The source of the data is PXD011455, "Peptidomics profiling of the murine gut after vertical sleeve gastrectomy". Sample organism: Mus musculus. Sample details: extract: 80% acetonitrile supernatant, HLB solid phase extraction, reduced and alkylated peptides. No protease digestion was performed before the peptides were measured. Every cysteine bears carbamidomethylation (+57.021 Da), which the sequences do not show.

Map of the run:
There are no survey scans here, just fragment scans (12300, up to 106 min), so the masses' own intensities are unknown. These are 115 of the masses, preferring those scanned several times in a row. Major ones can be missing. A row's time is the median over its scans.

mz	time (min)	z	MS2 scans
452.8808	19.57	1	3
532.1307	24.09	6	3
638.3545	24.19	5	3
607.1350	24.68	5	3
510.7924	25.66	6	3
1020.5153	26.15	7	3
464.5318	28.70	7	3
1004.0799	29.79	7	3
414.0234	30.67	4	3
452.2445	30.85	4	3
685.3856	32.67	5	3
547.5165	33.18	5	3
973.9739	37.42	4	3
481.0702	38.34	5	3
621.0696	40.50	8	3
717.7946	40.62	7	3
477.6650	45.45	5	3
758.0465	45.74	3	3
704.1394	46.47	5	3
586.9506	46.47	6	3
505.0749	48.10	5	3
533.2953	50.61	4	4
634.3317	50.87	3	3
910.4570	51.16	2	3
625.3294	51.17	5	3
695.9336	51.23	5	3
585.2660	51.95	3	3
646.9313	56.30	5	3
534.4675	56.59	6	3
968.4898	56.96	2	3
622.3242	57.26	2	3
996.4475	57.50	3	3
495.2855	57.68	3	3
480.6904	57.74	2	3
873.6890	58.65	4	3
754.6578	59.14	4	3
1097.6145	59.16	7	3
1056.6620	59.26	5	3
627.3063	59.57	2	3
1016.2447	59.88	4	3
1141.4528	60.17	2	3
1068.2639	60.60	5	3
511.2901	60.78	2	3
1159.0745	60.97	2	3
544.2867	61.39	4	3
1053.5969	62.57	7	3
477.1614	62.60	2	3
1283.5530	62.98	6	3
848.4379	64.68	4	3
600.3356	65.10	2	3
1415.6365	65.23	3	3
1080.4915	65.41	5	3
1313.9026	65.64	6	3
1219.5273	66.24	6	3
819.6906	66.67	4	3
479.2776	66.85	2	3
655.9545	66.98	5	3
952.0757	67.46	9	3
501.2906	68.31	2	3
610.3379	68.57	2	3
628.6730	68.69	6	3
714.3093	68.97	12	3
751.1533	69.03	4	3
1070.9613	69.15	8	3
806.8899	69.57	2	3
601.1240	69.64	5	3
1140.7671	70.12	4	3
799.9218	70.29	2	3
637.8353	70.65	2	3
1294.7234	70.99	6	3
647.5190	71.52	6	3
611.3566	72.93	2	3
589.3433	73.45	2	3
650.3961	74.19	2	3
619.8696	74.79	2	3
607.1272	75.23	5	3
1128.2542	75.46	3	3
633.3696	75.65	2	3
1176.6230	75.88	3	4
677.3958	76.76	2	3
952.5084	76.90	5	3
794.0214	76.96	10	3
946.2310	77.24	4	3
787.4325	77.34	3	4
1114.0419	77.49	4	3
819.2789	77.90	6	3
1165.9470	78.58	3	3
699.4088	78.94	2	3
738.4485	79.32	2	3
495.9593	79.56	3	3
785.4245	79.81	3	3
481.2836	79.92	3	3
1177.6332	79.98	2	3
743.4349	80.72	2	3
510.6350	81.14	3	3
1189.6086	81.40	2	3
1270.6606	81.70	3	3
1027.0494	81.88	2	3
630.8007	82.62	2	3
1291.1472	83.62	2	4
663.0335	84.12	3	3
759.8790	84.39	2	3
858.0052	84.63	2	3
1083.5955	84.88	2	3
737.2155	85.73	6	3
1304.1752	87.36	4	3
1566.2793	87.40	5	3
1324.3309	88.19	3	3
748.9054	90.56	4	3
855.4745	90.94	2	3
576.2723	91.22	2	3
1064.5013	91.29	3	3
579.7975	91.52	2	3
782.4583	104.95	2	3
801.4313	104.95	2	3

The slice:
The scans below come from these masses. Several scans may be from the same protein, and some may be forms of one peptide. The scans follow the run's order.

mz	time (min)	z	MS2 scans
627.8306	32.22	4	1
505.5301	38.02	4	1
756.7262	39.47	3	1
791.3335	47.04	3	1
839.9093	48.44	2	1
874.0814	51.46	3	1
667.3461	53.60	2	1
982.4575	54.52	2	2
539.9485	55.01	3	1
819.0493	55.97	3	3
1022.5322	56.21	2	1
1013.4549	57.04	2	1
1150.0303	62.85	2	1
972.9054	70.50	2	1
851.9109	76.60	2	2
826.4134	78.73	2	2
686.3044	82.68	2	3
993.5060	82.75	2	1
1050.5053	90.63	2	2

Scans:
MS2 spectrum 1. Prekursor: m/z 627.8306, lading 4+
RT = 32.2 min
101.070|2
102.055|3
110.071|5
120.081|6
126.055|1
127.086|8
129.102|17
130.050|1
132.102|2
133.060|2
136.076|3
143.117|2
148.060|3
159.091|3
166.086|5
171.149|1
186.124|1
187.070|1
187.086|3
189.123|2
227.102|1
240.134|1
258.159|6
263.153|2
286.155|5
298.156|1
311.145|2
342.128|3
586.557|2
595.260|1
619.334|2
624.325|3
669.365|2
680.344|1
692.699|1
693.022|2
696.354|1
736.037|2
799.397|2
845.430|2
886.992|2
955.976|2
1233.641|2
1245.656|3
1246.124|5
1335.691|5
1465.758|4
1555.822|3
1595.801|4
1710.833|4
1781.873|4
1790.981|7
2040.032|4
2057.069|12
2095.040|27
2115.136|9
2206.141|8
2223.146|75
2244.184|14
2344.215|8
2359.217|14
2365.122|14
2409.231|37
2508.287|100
Peptide: VWKGKQANMEERKAALKTASDF 90%
Source protein: Gelsolin (Gsn, P13020)
Fragment matches:
y1+	166.086
y13+	1465.758
y15+	1710.833
y16+	1781.873
y19+	2095.040
y20+	2223.146
y21+	2409.231
b2+	286.155
y20-NH3+	2206.141
a2+	258.159
parent+	2508.287
immonium Q	101.070
immonium E	102.055
immonium F	120.081
immonium W	159.091

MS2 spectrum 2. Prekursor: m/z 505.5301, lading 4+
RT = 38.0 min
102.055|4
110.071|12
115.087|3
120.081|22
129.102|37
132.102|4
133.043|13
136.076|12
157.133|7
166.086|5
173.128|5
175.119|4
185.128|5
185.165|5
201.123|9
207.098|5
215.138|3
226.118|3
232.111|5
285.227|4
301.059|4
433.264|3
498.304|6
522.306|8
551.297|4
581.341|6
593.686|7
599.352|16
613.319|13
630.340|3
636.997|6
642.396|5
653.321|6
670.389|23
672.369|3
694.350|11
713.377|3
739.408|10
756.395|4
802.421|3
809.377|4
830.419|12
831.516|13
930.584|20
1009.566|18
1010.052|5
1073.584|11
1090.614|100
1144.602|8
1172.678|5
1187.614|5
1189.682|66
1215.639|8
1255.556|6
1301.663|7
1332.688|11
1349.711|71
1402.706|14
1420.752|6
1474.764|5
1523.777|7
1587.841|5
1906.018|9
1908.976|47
Peptide: IRIDTACVCVLSRKATR 99%
Source protein: Beta-nerve growth factor (Ngf, P01139)
Fragment matches:
y1+	175.119
y7+	831.516
y8+	930.584
y9+	1090.614
y10+	1189.682
y11+	1349.711
y12+	1420.752
y16+	1906.018
b4+	498.304
b5+	599.352
b6+	670.389
b7+	830.419
b11+	1301.663
y9-NH3+	1073.584
y11-NH3+	1332.688
b5-H2O+	581.341
a6+	642.396
a7+	802.421
parent++	1010.052
internal LS-CO	173.128
internal LS	201.123
immonium C(cam)	133.043

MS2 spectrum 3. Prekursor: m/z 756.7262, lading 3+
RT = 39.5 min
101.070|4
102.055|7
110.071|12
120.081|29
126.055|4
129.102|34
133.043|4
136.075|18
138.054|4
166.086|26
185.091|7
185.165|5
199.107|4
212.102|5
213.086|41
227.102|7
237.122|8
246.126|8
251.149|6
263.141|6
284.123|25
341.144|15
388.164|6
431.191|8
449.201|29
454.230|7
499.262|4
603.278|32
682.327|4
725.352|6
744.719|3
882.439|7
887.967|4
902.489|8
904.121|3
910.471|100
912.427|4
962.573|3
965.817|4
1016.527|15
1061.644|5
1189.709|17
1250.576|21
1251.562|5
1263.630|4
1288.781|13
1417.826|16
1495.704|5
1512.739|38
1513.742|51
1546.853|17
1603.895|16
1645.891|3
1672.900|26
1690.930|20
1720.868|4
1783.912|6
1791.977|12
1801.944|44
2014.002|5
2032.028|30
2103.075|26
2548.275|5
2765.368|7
Peptide: LKVLRSQHVQVEEGSEPDAF 99%
Source protein: Gelsolin (Gsn, P13020)
Fragment matches:
y1+	166.086
y2+	237.122
y4+	449.201
b8+	962.573
b9+	1061.644
b10+	1189.709
b11+	1288.781
b12+	1417.826
b13+	1546.853
b14+	1603.895
b15+	1690.930
b16++	910.471
b18+	2032.028
b18++	1016.527
b19+	2103.075
y4-H2O+	431.191
b15-H2O+	1672.900
b16-H2O+	1801.944
b18-H2O+	2014.002
internal PD-CO	185.091
internal EP-CO	199.107
internal PD	213.086
internal EP	227.102
internal PDA	284.123
immonium Q	101.070
immonium E	102.055
immonium H	110.071
immonium F	120.081

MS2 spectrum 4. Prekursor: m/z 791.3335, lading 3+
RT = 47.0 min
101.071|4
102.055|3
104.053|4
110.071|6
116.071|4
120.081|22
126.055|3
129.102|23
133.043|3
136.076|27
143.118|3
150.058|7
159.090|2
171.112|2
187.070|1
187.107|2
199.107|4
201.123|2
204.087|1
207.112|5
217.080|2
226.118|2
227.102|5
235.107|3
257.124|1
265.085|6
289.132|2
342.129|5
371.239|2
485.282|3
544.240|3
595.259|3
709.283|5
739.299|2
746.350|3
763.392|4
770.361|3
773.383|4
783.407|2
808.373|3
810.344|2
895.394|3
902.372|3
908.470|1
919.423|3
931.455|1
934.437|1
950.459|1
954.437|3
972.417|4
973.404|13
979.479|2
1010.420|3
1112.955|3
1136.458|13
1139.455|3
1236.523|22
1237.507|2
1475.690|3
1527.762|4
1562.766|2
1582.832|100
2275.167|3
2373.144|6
Peptide: FSSECKAYYPEDSVNKMADM 99%
Source protein: ABPBG27 (Scgb2b27, Q8R1E9)
Fragment matches:
y1+	150.058
y2+	265.085
y5+	595.259
y7+	808.373
y8+	895.394
y9+	1010.420
y10+	1139.455
y11+	1236.523
y19++	1112.955
b2+	235.107
b6+	739.299
b7+	810.344
b8+	973.404
b9+	1136.458
y5-H2O++	289.132
a2+	207.112
internal PED	342.129
immonium E	102.055
immonium M	104.053
immonium F	120.081
immonium C(cam)	133.043
immonium Y	136.076

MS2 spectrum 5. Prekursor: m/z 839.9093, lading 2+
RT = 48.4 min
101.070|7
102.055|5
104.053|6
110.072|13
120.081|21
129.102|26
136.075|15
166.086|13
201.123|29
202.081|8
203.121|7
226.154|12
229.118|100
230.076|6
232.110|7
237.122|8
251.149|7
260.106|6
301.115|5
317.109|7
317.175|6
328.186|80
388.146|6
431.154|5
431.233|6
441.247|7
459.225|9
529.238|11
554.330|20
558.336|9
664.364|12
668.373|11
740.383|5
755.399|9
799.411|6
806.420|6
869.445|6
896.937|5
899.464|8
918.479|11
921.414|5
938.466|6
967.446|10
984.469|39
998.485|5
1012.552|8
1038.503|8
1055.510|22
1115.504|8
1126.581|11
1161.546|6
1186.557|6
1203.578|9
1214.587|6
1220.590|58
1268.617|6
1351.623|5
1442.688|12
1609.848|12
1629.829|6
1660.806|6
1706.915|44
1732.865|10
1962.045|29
Peptide: VEVMPKSGALNSNDAF 99%
Source protein: Gelsolin (Gsn, P13020)
Fragment matches:
y1+	166.086
y2+	237.122
y12+	1220.590
y13+	1351.623
b2+	229.118
b3+	328.186
b4+	459.225
b9+	899.464
b10+	1012.552
b11+	1126.581
b14+	1442.688
a2+	201.123
a4+	431.233
internal NS	202.081
internal PK	226.154
internal ND	230.076
internal NDA	301.115
internal SND	317.109
internal SNDA	388.146
internal NSND	431.154
internal PKSGA	441.247
internal PKSGAL	554.330
immonium E	102.055
immonium M	104.053
immonium F	120.081

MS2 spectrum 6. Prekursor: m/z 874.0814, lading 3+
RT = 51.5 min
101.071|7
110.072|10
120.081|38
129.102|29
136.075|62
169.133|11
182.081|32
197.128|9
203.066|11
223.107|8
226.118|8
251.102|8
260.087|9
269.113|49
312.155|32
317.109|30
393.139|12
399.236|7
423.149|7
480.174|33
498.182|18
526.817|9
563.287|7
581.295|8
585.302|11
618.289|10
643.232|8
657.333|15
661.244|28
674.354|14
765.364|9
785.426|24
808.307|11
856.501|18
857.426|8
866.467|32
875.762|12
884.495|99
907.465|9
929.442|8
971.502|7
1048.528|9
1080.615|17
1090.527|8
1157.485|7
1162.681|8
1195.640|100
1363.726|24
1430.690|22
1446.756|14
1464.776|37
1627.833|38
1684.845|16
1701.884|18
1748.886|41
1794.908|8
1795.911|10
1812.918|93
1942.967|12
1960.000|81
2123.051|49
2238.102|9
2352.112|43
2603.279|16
Peptide: RIEGSNKVPVDPATYGQFYGGDSY 99%
Source protein: Gelsolin (Gsn, P13020)
Fragment matches:
y1+	182.081
y2+	269.113
y5+	498.182
y6+	661.244
y7+	808.307
b3+	399.236
b6+	657.333
b7+	785.426
b8+	884.495
b10+	1080.615
b11+	1195.640
b13+	1363.726
b14+	1464.776
b15+	1627.833
b16+	1684.845
b17+	1812.918
b18+	1960.000
b19+	2123.051
b20++	1090.527
b22+	2352.112
y2-H2O+	251.102
y4-H2O+	423.149
y5-H2O+	480.174
y6-H2O+	643.232
b14-H2O+	1446.756
b17-H2O+	1794.908
b17-NH3+	1795.911
b18-NH3+	1942.967
b18-H2O++	971.502
a8+	856.501
internal VP-CO	169.133
internal VP	197.128
internal DS	203.066
internal GDS	260.087
internal PVD	312.155
internal GGDS	317.109
internal YGGD	393.139
internal PVDPAT	581.295
internal PATYGQ	618.289
immonium Q	101.071
immonium F	120.081
immonium Y	136.075

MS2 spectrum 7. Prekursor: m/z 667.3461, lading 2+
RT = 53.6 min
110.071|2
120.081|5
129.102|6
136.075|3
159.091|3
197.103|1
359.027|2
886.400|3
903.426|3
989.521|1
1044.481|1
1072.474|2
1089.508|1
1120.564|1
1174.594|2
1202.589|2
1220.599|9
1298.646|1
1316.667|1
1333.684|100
Peptide: GRMECIRWLL 90%
Source protein: Glutathione S-transferase A1 (Gsta1, P13745) (or a close relative)
Fragment matches:
y7+	989.521
y8+	1120.564
b7+	903.426
b8+	1089.508
b9+	1202.589
b2-NH3+	197.103
b7-NH3+	886.400
b8-NH3+	1072.474
a9+	1174.594
parent+	1333.684
immonium W	159.091

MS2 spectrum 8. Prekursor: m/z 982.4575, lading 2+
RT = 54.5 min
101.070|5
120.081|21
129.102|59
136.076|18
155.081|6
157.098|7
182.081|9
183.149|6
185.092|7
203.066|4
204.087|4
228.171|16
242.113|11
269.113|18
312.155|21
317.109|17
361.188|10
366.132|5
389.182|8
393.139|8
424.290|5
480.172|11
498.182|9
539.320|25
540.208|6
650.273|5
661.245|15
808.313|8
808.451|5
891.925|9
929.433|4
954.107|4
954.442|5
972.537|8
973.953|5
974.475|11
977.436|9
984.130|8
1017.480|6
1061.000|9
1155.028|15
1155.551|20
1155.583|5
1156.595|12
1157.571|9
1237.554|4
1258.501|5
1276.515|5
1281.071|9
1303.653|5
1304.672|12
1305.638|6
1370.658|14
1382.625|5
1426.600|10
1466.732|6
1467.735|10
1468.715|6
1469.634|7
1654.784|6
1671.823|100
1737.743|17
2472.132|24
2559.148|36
Against scan 6, the neutral mass is about 656.32 Da lighter. Recurring here: scan 6's y1+, y2+, y5+, y6+ and y7+. Moved by the same mass: that scan's b8+ to 228.171 (b2+ here), b10+ to 424.290 (b4+ here), b11+ to 539.320 (b5+ here), b14+ to 808.451 (b8+ here), b17+ to 1156.595 (b11+ here).
Peptide: KVPVDPATYGQFYGGDSY 99%
Source protein: Gelsolin (Gsn, P13020)
Fragment matches:
y1+	182.081
y2+	269.113
y5+	498.182
y6+	661.245
y7+	808.313
b2+	228.171
b4+	424.290
b5+	539.320
b8+	808.451
b11+	1156.595
b12+	1303.653
b13+	1466.732
b17++	891.925
y3-H2O+	366.132
y5-H2O+	480.172
parent-NH3++	973.953
internal PVD	312.155
internal GGDS	317.109
internal YGGD	393.139
immonium Q	101.070
immonium F	120.081
immonium Y	136.076
b13+ M+1	1467.735

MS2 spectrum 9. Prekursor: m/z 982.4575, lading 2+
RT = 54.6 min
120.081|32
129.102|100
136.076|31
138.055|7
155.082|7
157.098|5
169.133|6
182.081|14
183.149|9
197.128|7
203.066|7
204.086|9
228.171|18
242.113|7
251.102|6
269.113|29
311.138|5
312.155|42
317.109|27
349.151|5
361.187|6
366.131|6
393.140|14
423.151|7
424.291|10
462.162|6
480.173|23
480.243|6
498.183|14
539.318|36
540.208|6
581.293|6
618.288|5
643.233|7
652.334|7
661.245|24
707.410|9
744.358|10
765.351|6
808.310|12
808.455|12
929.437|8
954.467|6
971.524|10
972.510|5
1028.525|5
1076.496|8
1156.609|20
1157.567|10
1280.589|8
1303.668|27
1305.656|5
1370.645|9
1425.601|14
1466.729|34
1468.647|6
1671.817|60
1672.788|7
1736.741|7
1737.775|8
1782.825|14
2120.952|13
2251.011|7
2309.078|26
Same precursor as scan 8 and at about the same time. Recurring here: scan 8's b11+, b12+, b13+, y1+, y2+, y5+, y6+ and y7+.
Peptide: KVPVDPATYGQFYGGDSY 99%
Source protein: Gelsolin (Gsn, P13020)
Fragment matches:
y1+	182.081
y2+	269.113
y5+	498.183
y6+	661.245
y7+	808.310
y13+	1425.601
y16+	1736.741
b2+	228.171
b4+	424.291
b5+	539.318
b7+	707.410
b8+	808.455
b9+	971.524
b11+	1156.609
b12+	1303.668
b12++	652.334
b13+	1466.729
b17+	1782.825
y2-H2O+	251.102
y3-H2O+	366.131
y4-H2O+	423.151
y5-H2O+	480.173
y6-H2O+	643.233
internal VP-CO	169.133
internal VP	197.128
internal DS	203.066
internal FY	311.138
internal PVD	312.155
internal GGDS	317.109
internal YGQ	349.151
internal YGGD	393.140
internal PVDPA	480.243
internal PVDPAT	581.293
internal PATYGQ	618.288
immonium F	120.081
immonium Y	136.076

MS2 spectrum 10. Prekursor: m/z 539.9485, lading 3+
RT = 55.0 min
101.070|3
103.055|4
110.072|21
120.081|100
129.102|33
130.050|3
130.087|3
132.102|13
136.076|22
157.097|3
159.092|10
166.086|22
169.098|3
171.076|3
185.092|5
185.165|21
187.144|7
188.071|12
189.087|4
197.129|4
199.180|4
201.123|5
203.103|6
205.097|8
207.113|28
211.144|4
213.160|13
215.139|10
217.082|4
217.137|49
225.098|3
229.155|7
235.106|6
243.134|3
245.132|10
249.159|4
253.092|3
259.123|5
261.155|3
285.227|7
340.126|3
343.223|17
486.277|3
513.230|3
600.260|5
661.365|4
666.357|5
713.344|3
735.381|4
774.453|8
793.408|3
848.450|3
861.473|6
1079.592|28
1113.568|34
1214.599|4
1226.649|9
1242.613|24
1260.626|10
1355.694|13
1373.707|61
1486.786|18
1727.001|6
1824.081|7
Peptide: MIIYRDLISHDEL 99%
Source protein: Translationally-controlled tumor protein (Tpt1, P63028)
Fragment matches:
y1+	132.102
y4+	513.230
y5+	600.260
y6+	713.344
y10+	1260.626
y11+	1373.707
y12+	1486.786
b2+	245.132
y2-H2O+	243.134
y10-H2O+	1242.613
y11-H2O+	1355.694
y12-NH3++	735.381
a2+	217.137
internal SHD	340.126
immonium H	110.072
immonium Y	136.076

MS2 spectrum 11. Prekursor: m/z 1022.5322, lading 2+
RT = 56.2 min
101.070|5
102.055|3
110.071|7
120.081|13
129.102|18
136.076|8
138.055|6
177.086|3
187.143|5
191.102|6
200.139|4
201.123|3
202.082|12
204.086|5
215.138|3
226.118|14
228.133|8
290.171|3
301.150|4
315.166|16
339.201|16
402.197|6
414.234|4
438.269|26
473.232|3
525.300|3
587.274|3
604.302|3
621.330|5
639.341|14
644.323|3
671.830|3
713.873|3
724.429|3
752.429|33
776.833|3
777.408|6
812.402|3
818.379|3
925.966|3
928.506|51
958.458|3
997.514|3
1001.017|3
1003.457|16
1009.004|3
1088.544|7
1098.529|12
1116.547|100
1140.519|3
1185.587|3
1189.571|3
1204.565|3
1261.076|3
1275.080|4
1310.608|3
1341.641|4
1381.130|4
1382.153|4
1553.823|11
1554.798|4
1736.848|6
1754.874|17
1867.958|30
Peptide: LKEGTDSSQGIPQLVSNISA 90%
Source protein: T-complex protein 1 subunit eta (Cct7, P80313)
Fragment matches:
y2+	177.086
y3+	290.171
y9+	928.506
b6+	644.323
b8+	818.379
b10+	1003.457
b11+	1116.547
b13+	1341.641
b15+	1553.823
b15++	777.408
b17+	1754.874
b18+	1867.958
y5-H2O+	473.232
b11-H2O+	1098.529
b16-NH3++	812.402
b17-H2O+	1736.848
b18-NH3++	925.966
internal NI-CO	200.139
internal IS	201.123
internal SN	202.082
internal PQ	226.118
internal NI	228.133
internal VSN	301.150
internal KEG	315.166
internal IPQ	339.201
internal SNIS	402.197
internal LVSN	414.234
internal PQLV	438.269
internal PQLVS	525.300
internal PQLVSN	639.341
immonium Q	101.070
immonium E	102.055

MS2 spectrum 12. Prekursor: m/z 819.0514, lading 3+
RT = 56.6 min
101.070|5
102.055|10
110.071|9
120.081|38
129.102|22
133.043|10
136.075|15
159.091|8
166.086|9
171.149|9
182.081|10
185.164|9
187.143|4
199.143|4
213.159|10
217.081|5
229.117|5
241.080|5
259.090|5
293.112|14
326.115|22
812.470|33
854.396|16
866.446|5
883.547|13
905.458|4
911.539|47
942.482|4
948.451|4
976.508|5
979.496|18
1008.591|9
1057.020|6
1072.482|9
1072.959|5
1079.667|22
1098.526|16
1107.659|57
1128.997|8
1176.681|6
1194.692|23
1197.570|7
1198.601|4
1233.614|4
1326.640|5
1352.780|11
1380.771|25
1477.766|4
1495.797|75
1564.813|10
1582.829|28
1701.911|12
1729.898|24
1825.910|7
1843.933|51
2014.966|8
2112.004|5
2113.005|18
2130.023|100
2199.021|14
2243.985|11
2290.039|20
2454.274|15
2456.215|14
Peptide: RVVRATEVPVSWDSFNNGDCF 99%
Source protein: Gelsolin (Gsn, P13020)
Fragment matches:
y1+	166.086
y2+	326.115
b7+	812.470
b8+	911.539
b9+	1008.591
b10+	1107.659
b11+	1194.692
b12+	1380.771
b13+	1495.797
b14+	1582.829
b15+	1729.898
b16+	1843.933
b17++	979.496
b19+	2130.023
b20+	2290.039
b2-NH3++	120.081
b11-H2O+	1176.681
b14-H2O+	1564.813
b19-H2O+	2112.004
b19-NH3+	2113.005
a8+	883.547
a10+	1079.667
a12+	1352.780
a15+	1701.911
internal VV-CO	171.149
internal VV	199.143
internal EV	229.117
immonium E	102.055
immonium C(cam)	133.043
immonium W	159.091

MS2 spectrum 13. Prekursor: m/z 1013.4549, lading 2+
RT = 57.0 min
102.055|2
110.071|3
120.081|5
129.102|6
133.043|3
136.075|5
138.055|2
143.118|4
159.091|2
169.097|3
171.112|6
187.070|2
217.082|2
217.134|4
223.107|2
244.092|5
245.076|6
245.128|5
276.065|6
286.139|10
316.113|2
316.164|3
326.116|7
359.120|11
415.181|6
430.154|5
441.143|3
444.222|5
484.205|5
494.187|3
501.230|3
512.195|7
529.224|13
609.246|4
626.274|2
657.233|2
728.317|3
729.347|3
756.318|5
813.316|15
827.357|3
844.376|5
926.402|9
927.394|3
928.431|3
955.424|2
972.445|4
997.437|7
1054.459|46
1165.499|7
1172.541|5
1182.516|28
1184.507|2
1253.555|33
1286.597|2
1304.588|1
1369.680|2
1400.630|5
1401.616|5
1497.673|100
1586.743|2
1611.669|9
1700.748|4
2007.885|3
Peptide: VADENPFAQGALRSEDCF 99%
Source protein: Gelsolin (Gsn, P13020)
Fragment matches:
y2+	326.116
y3+	441.143
y6+	813.316
y7+	926.402
y8+	997.437
y9+	1054.459
y10+	1182.516
y11+	1253.555
y12+	1400.630
y13+	1497.673
b2+	171.112
b3+	286.139
b4+	415.181
b5+	529.224
b6+	626.274
b8+	844.376
b9+	972.445
b13+	1369.680
y10-NH3+	1165.499
b5-NH3+	512.195
b6-NH3+	609.246
b7-NH3+	756.318
b8-NH3+	827.357
a2+	143.118
a5+	501.230
internal AD	187.070
internal SE	217.082
internal PF-CO	217.134
internal EN	244.092
internal DE	245.076
internal PF	245.128
internal DC	276.065
internal ADE	316.113
internal PFA	316.164
internal DEN	359.120
internal ADEN	430.154
internal PFAQ	444.222
immonium E	102.055
immonium F	120.081
immonium C(cam)	133.043

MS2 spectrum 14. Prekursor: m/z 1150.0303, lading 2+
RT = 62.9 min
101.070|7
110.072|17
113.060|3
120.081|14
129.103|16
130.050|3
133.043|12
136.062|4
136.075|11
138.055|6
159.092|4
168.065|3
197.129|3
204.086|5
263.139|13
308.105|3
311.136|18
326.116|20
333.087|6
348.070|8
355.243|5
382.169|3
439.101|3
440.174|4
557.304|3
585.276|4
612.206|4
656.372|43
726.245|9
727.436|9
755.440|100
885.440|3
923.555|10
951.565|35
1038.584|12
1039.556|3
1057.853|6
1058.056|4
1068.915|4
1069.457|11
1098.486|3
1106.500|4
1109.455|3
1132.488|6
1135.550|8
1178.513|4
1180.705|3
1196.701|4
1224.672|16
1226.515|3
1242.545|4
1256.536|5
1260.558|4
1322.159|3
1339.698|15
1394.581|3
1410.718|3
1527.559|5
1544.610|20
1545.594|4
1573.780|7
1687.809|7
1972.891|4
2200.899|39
Against scan 12, the neutral mass is about 156.09 Da lighter. The peaks in common include scan 12's y2+. Moved by the same mass: that scan's b7+ to 656.372 (b6+ here), b8+ to 755.440 (b7+ here), b10+ to 951.565 (b9+ here), b11+ to 1038.584 (b10+ here), b12+ to 1224.672 (b11+ here).
Peptide: VVRATEVPVSWDSFNNGDCF 99%
Source protein: Gelsolin (Gsn, P13020)
Fragment matches:
y2+	326.116
y5+	612.206
y6+	726.245
y13+	1544.610
b3+	355.243
b6+	656.372
b7+	755.440
b9+	951.565
b10+	1038.584
b11+	1224.672
b12+	1339.698
y2-H2O+	308.105
internal VP	197.129
internal GDC	333.087
immonium F	120.081
immonium C(cam)	133.043
immonium W	159.092

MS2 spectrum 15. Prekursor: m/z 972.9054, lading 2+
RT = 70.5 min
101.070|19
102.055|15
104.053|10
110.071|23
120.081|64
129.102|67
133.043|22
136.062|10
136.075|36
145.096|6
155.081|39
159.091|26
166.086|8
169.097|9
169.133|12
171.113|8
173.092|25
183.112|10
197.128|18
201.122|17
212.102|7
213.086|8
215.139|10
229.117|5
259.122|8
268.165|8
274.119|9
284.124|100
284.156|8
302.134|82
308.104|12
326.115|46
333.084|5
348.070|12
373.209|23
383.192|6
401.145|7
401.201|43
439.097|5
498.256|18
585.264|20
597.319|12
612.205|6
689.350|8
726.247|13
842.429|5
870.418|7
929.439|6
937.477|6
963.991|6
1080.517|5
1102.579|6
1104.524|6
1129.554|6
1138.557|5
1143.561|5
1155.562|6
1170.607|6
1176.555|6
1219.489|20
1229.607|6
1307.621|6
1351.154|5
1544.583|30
Against scan 14, the neutral mass is about 354.25 Da lighter. The peaks in common include scan 14's y2+, y5+, y6+ and y13+. Moved by the same mass: that scan's b7+ to 401.201 (b4+ here), b9+ to 597.319 (b6+ here).
Peptide: ATEVPVSWDSFNNGDCF 99%
Source protein: Gelsolin (Gsn, P13020)
Fragment matches:
y1+	166.086
y2+	326.115
y5+	612.205
y6+	726.247
y13+	1544.583
b2+	173.092
b3+	302.134
b4+	401.201
b5+	498.256
b6+	597.319
y2-H2O+	308.104
b2-H2O+	155.081
b3-H2O+	284.124
b4-H2O+	383.192
a2+	145.096
a4+	373.209
internal VP-CO	169.133
internal VP	197.128
internal EV-CO	201.122
internal EV	229.117
internal SW	274.119
internal GDC	333.084
internal PVSWD	585.264
immonium E	102.055
immonium F	120.081
immonium C(cam)	133.043
immonium W	159.091

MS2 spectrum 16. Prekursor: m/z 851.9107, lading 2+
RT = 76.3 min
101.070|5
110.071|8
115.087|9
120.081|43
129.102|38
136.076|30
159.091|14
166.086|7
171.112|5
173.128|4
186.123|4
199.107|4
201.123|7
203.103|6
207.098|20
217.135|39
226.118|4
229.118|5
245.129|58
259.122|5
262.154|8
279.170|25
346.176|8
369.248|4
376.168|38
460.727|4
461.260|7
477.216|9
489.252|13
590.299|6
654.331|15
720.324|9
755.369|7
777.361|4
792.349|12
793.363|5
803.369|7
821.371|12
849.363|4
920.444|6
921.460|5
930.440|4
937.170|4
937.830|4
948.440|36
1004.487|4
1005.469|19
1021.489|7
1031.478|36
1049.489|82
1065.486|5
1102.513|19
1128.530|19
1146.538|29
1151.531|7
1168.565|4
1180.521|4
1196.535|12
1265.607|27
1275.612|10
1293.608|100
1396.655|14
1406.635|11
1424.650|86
Peptide: LDYREDGVTPFMIF 99%
Source protein: Translationally-controlled tumor protein (Tpt1, P63028)
Fragment matches:
y1+	166.086
y2+	279.170
y5+	654.331
b2+	229.118
b6+	792.349
b8+	948.440
b9+	1049.489
b10+	1146.538
b11+	1293.608
b12+	1424.650
b9-H2O+	1031.478
b10-H2O+	1128.530
b12-H2O+	1406.635
a2+	201.123
a8+	920.444
a9+	1021.489
a11+	1265.607
a12+	1396.655
internal TP-CO	171.112
internal TP	199.107
internal PF-CO	217.135
internal PF	245.129
internal TPF	346.176
internal PFM	376.168
internal TPFM	477.216
internal PFMI	489.252
immonium F	120.081
immonium Y	136.076

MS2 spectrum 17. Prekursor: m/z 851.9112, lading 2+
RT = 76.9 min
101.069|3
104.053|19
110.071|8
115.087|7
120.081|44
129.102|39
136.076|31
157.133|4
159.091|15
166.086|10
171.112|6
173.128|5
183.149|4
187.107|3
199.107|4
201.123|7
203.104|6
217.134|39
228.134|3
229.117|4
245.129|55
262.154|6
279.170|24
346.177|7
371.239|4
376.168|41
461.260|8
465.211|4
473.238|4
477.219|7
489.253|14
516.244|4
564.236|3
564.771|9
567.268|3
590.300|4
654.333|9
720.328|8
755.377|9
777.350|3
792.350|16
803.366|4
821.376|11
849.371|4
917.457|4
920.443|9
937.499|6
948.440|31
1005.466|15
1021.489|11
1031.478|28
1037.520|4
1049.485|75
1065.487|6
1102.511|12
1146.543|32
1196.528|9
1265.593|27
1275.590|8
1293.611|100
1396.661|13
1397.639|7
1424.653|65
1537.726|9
The same precursor as scan 16. Recurring here: that scan's b8+, b9+, b10+, b11+, b12+, y1+, y2+ and y5+.
Peptide: LDYREDGVTPFMIF 99%
Source protein: Translationally-controlled tumor protein (Tpt1, P63028)
Fragment matches:
y1+	166.086
y2+	279.170
y5+	654.333
y6+	755.377
b2+	229.117
b6+	792.350
b7+	849.371
b8+	948.440
b9+	1049.485
b10+	1146.543
b11+	1293.611
b12+	1424.653
b13+	1537.726
b9-H2O+	1031.478
b9-H2O++	516.244
b10-H2O++	564.771
b11-H2O+	1275.590
a2+	201.123
a7+	821.376
a8+	920.443
a9+	1021.489
a12+	1396.661
internal TP-CO	171.112
internal TP	199.107
internal PF-CO	217.134
internal PF	245.129
internal TPF	346.177
internal PFM	376.168
internal TPFM	477.219
internal PFMI	489.253
internal DYRE	564.236
immonium M	104.053
immonium F	120.081
immonium Y	136.076

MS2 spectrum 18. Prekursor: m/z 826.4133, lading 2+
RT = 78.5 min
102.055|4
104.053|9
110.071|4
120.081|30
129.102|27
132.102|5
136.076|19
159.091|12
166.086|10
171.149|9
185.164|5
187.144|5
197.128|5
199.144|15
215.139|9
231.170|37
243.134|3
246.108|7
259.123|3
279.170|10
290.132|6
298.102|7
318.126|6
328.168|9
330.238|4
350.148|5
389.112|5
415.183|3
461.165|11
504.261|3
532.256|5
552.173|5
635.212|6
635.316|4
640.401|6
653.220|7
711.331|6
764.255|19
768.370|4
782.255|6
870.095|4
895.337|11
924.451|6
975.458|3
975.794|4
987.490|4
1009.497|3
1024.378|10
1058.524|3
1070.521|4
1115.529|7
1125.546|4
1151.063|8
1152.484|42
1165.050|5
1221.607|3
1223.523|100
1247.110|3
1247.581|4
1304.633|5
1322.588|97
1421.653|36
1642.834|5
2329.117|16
Peptide: [Acetyl]-ADCYTELEKAVVVL 99%
Source protein: Protein S100-A16 (S100a16, Q9D708)
Fragment matches:
y1+	132.102
y2+	231.170
y3+	330.238
b3+	389.112
b4+	552.173
b5+	653.220
b6+	782.255
b7+	895.337
b8+	1024.378
b9+	1152.484
b10+	1223.523
b11+	1322.588
b12+	1421.653
b12++	711.331
b5-H2O+	635.212
b6-H2O+	764.255
internal VV-CO	171.149
internal VV	199.144
internal EL-CO	215.139
internal EL	243.134
immonium E	102.055
immonium Y	136.076

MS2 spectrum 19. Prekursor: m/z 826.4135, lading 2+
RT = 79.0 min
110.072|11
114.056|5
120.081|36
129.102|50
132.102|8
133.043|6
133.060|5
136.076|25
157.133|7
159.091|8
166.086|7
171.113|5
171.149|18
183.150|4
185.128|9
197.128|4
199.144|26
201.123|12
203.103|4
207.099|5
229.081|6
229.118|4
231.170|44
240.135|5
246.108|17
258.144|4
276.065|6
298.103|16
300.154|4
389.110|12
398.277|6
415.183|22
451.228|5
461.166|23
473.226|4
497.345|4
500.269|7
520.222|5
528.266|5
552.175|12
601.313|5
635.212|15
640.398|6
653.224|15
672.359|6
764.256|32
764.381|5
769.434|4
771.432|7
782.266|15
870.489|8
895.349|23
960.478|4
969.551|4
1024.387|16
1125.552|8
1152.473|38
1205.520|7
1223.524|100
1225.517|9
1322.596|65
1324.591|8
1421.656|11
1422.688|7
Same precursor as scan 18. The peaks in common include that scan's b7+, b8+, b9+, b10+, b11+, b12+, y1+ and y2+.
Peptide: [Acetyl]-ADCYTELEKAVVVL 99%
Source protein: Protein S100-A16 (S100a16, Q9D708)
Fragment matches:
y1+	132.102
y2+	231.170
b1+	114.056
b2+	229.081
b3+	389.110
b4+	552.175
b5+	653.224
b6+	782.266
b7+	895.349
b8+	1024.387
b9+	1152.473
b10+	1223.524
b11+	1322.596
b12+	1421.656
b5-H2O+	635.212
b6-H2O+	764.256
b10-H2O+	1205.520
internal AV	171.113
internal VV-CO	171.149
internal VV	199.144
internal EK-H2O	240.135
internal EK	258.144
internal DC	276.065
internal KAVV	398.277
internal TELE	473.226
internal ELEK	500.269
immonium C(cam)	133.043
immonium Y	136.076

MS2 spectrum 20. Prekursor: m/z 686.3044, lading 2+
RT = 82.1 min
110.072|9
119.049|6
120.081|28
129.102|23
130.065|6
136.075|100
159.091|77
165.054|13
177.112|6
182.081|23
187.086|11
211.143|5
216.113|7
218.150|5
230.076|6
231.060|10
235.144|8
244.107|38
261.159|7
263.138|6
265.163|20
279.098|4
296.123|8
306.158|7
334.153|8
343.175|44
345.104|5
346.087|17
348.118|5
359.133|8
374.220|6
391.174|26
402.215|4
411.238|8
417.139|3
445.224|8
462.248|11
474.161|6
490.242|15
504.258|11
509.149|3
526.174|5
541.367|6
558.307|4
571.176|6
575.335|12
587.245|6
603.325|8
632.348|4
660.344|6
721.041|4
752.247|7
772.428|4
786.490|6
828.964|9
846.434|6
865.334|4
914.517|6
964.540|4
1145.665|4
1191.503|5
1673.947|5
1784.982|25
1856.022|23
Peptide: VGWFLGWDDNY 99%
Source protein: Gelsolin (Gsn, P13020)
Fragment matches:
y1+	182.081
y2+	296.123
y4+	526.174
b3+	343.175
b4+	490.242
b5+	603.325
b6+	660.344
b7+	846.434
y2-NH3+	279.098
y4-NH3+	509.149
y6-NH3+	752.247
y7-NH3+	865.334
a2+	129.102
a4+	462.248
a5+	575.335
a6+	632.348
internal GW-CO	216.113
internal DN	230.076
internal DD	231.060
internal GW	244.107
internal FL	261.159
internal WF-CO	306.158
internal WF	334.153
internal DDN	345.104
internal GWD	359.133
internal GWF	391.174
internal WDD	417.139
internal GWDD	474.161
internal GWFL	504.258
immonium F	120.081
immonium Y	136.075
immonium W	159.091

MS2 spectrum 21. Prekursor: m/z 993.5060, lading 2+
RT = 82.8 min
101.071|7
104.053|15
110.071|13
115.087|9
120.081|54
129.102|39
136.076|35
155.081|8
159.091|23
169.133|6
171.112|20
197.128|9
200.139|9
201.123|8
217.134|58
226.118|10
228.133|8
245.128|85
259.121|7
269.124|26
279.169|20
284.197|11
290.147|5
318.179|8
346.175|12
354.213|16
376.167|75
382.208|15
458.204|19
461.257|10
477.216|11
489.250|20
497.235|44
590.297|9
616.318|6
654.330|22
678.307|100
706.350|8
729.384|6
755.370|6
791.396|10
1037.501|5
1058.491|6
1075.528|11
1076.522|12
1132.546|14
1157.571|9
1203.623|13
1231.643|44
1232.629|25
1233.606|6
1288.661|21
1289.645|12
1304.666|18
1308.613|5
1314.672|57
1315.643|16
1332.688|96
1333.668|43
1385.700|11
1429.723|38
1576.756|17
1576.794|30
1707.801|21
Compared with scan 17, this peptide measures about 283.19 Da heavier. The peaks in common include scan 17's y2+, y5+ and y6+. Moved by the same mass: scan 17's b6+ to 1075.528 (b9+ here), b7+ to 1132.546 (b10+ here), b8+ to 1231.643 (b11+ here), b9+ to 1332.688 (b12+ here), b10+ to 1429.723 (b13+ here).
Peptide: VALLDYREDGVTPFMIF 99%
Source protein: Translationally-controlled tumor protein (Tpt1, P63028)
Fragment matches:
y2+	279.169
y5+	654.330
y6+	755.370
b2+	171.112
b3+	284.197
b9+	1075.528
b10+	1132.546
b11+	1231.643
b11++	616.318
b12+	1332.688
b13+	1429.723
b14+	1576.794
b12-H2O+	1314.672
b12-NH3+	1315.643
internal TPF	346.175
internal PFM	376.167
internal TPFM	477.216
internal PFMI	489.250
immonium M	104.053
immonium F	120.081
immonium Y	136.076

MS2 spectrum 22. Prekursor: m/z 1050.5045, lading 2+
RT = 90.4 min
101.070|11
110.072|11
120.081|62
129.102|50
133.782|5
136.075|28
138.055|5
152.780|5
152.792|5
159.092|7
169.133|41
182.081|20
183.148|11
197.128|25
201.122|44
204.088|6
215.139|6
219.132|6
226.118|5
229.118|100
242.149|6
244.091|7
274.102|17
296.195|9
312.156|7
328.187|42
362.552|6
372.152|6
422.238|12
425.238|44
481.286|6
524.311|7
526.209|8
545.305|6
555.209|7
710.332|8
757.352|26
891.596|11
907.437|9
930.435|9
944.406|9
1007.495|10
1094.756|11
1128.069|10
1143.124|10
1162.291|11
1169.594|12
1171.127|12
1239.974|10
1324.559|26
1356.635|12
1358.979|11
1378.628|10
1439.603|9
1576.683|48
Peptide: DLVPVPPNLYGDFFTGDAY 90%
Source protein: Gelsolin (Gsn, P13020)
Fragment matches:
y1+	182.081
y5+	526.209
y14+	1576.683
b2+	229.118
b3+	328.187
b4+	425.238
b5+	524.311
a2+	201.122
internal VP-CO	169.133
internal VP	197.128
internal GDA	244.091
internal TGD	274.102
internal VPV	296.195
internal PPNL	422.238
immonium F	120.081
immonium Y	136.075

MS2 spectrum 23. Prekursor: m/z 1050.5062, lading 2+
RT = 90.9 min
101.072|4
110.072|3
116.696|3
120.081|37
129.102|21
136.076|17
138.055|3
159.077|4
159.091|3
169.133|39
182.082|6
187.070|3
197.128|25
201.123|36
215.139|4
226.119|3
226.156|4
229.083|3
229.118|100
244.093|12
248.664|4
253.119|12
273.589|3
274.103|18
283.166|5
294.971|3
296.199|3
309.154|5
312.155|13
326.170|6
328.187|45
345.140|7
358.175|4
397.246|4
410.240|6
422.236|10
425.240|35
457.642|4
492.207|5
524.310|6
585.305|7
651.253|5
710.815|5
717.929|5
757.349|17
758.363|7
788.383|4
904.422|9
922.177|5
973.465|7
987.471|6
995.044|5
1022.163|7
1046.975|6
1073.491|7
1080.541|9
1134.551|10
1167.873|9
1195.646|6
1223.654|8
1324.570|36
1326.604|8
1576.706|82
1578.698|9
Same precursor as scan 22. Recurring here: scan 22's b2+, b3+, b4+, b5+, y1+ and y14+.
Peptide: DLVPVPPNLYGDFFTGDAY 90%
Source protein: Gelsolin (Gsn, P13020)
Fragment matches:
y1+	182.082
y2+	253.119
y14+	1576.706
b2+	229.118
b3+	328.187
b4+	425.240
b5+	524.310
a2+	201.123
a4+	397.246
internal TG	159.077
internal VP-CO	169.133
internal DA	187.070
internal VP	197.128
internal GDA	244.093
internal TGD	274.103
internal VPV	296.199
internal PPN	309.154
internal TGDA	345.140
internal PPNLY	585.305
immonium F	120.081
immonium Y	136.076

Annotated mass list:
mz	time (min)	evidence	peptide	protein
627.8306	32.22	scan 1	VWKGKQANMEERKAALKTASDF	Gsn
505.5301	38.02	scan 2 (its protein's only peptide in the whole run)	IRIDTACVCVLSRKATR	Ngf (rests on one peptide)
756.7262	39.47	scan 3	LKVLRSQHVQVEEGSEPDAF	Gsn
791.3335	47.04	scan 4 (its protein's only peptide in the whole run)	FSSECKAYYPEDSVNKMADM	Scgb2b27 (rests on one peptide)
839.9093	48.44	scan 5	VEVMPKSGALNSNDAF	Gsn
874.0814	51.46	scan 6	RIEGSNKVPVDPATYGQFYGGDSY	Gsn
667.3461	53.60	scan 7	GRMECIRWLL	Gsta1 (or a close relative)
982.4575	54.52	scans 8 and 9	KVPVDPATYGQFYGGDSY	Gsn
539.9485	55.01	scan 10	MIIYRDLISHDEL	Tpt1
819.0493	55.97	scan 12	RVVRATEVPVSWDSFNNGDCF	Gsn
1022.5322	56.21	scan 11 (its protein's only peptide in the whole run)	LKEGTDSSQGIPQLVSNISA	Cct7 (rests on one peptide)
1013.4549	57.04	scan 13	VADENPFAQGALRSEDCF	Gsn
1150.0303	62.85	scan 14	VVRATEVPVSWDSFNNGDCF	Gsn
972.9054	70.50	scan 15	ATEVPVSWDSFNNGDCF	Gsn
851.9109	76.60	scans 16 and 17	LDYREDGVTPFMIF	Tpt1
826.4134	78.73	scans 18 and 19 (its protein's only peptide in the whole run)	[Acetyl]-ADCYTELEKAVVVL	S100a16 (rests on one peptide)
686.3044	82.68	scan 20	VGWFLGWDDNY	Gsn
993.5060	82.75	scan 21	VALLDYREDGVTPFMIF	Tpt1
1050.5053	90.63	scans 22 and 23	DLVPVPPNLYGDFFTGDAY	Gsn

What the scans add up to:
- Scans 1, 3, 5, 6, 8, 9, 12, 13, 14, 15, 20, 22 and 23: 11 peptides of Gelsolin (Gsn, P13020). These scans cover residues 75-93, 194-214, 313-330, 342-363, 449-472, 577-592, 620-639 and 755-765 of its 780 residues.
- Scans 10, 16, 17 and 21: 3 peptides of Translationally-controlled tumor protein (Tpt1, P63028). These scans cover residues 1-13 and 146-162 of its 172 residues.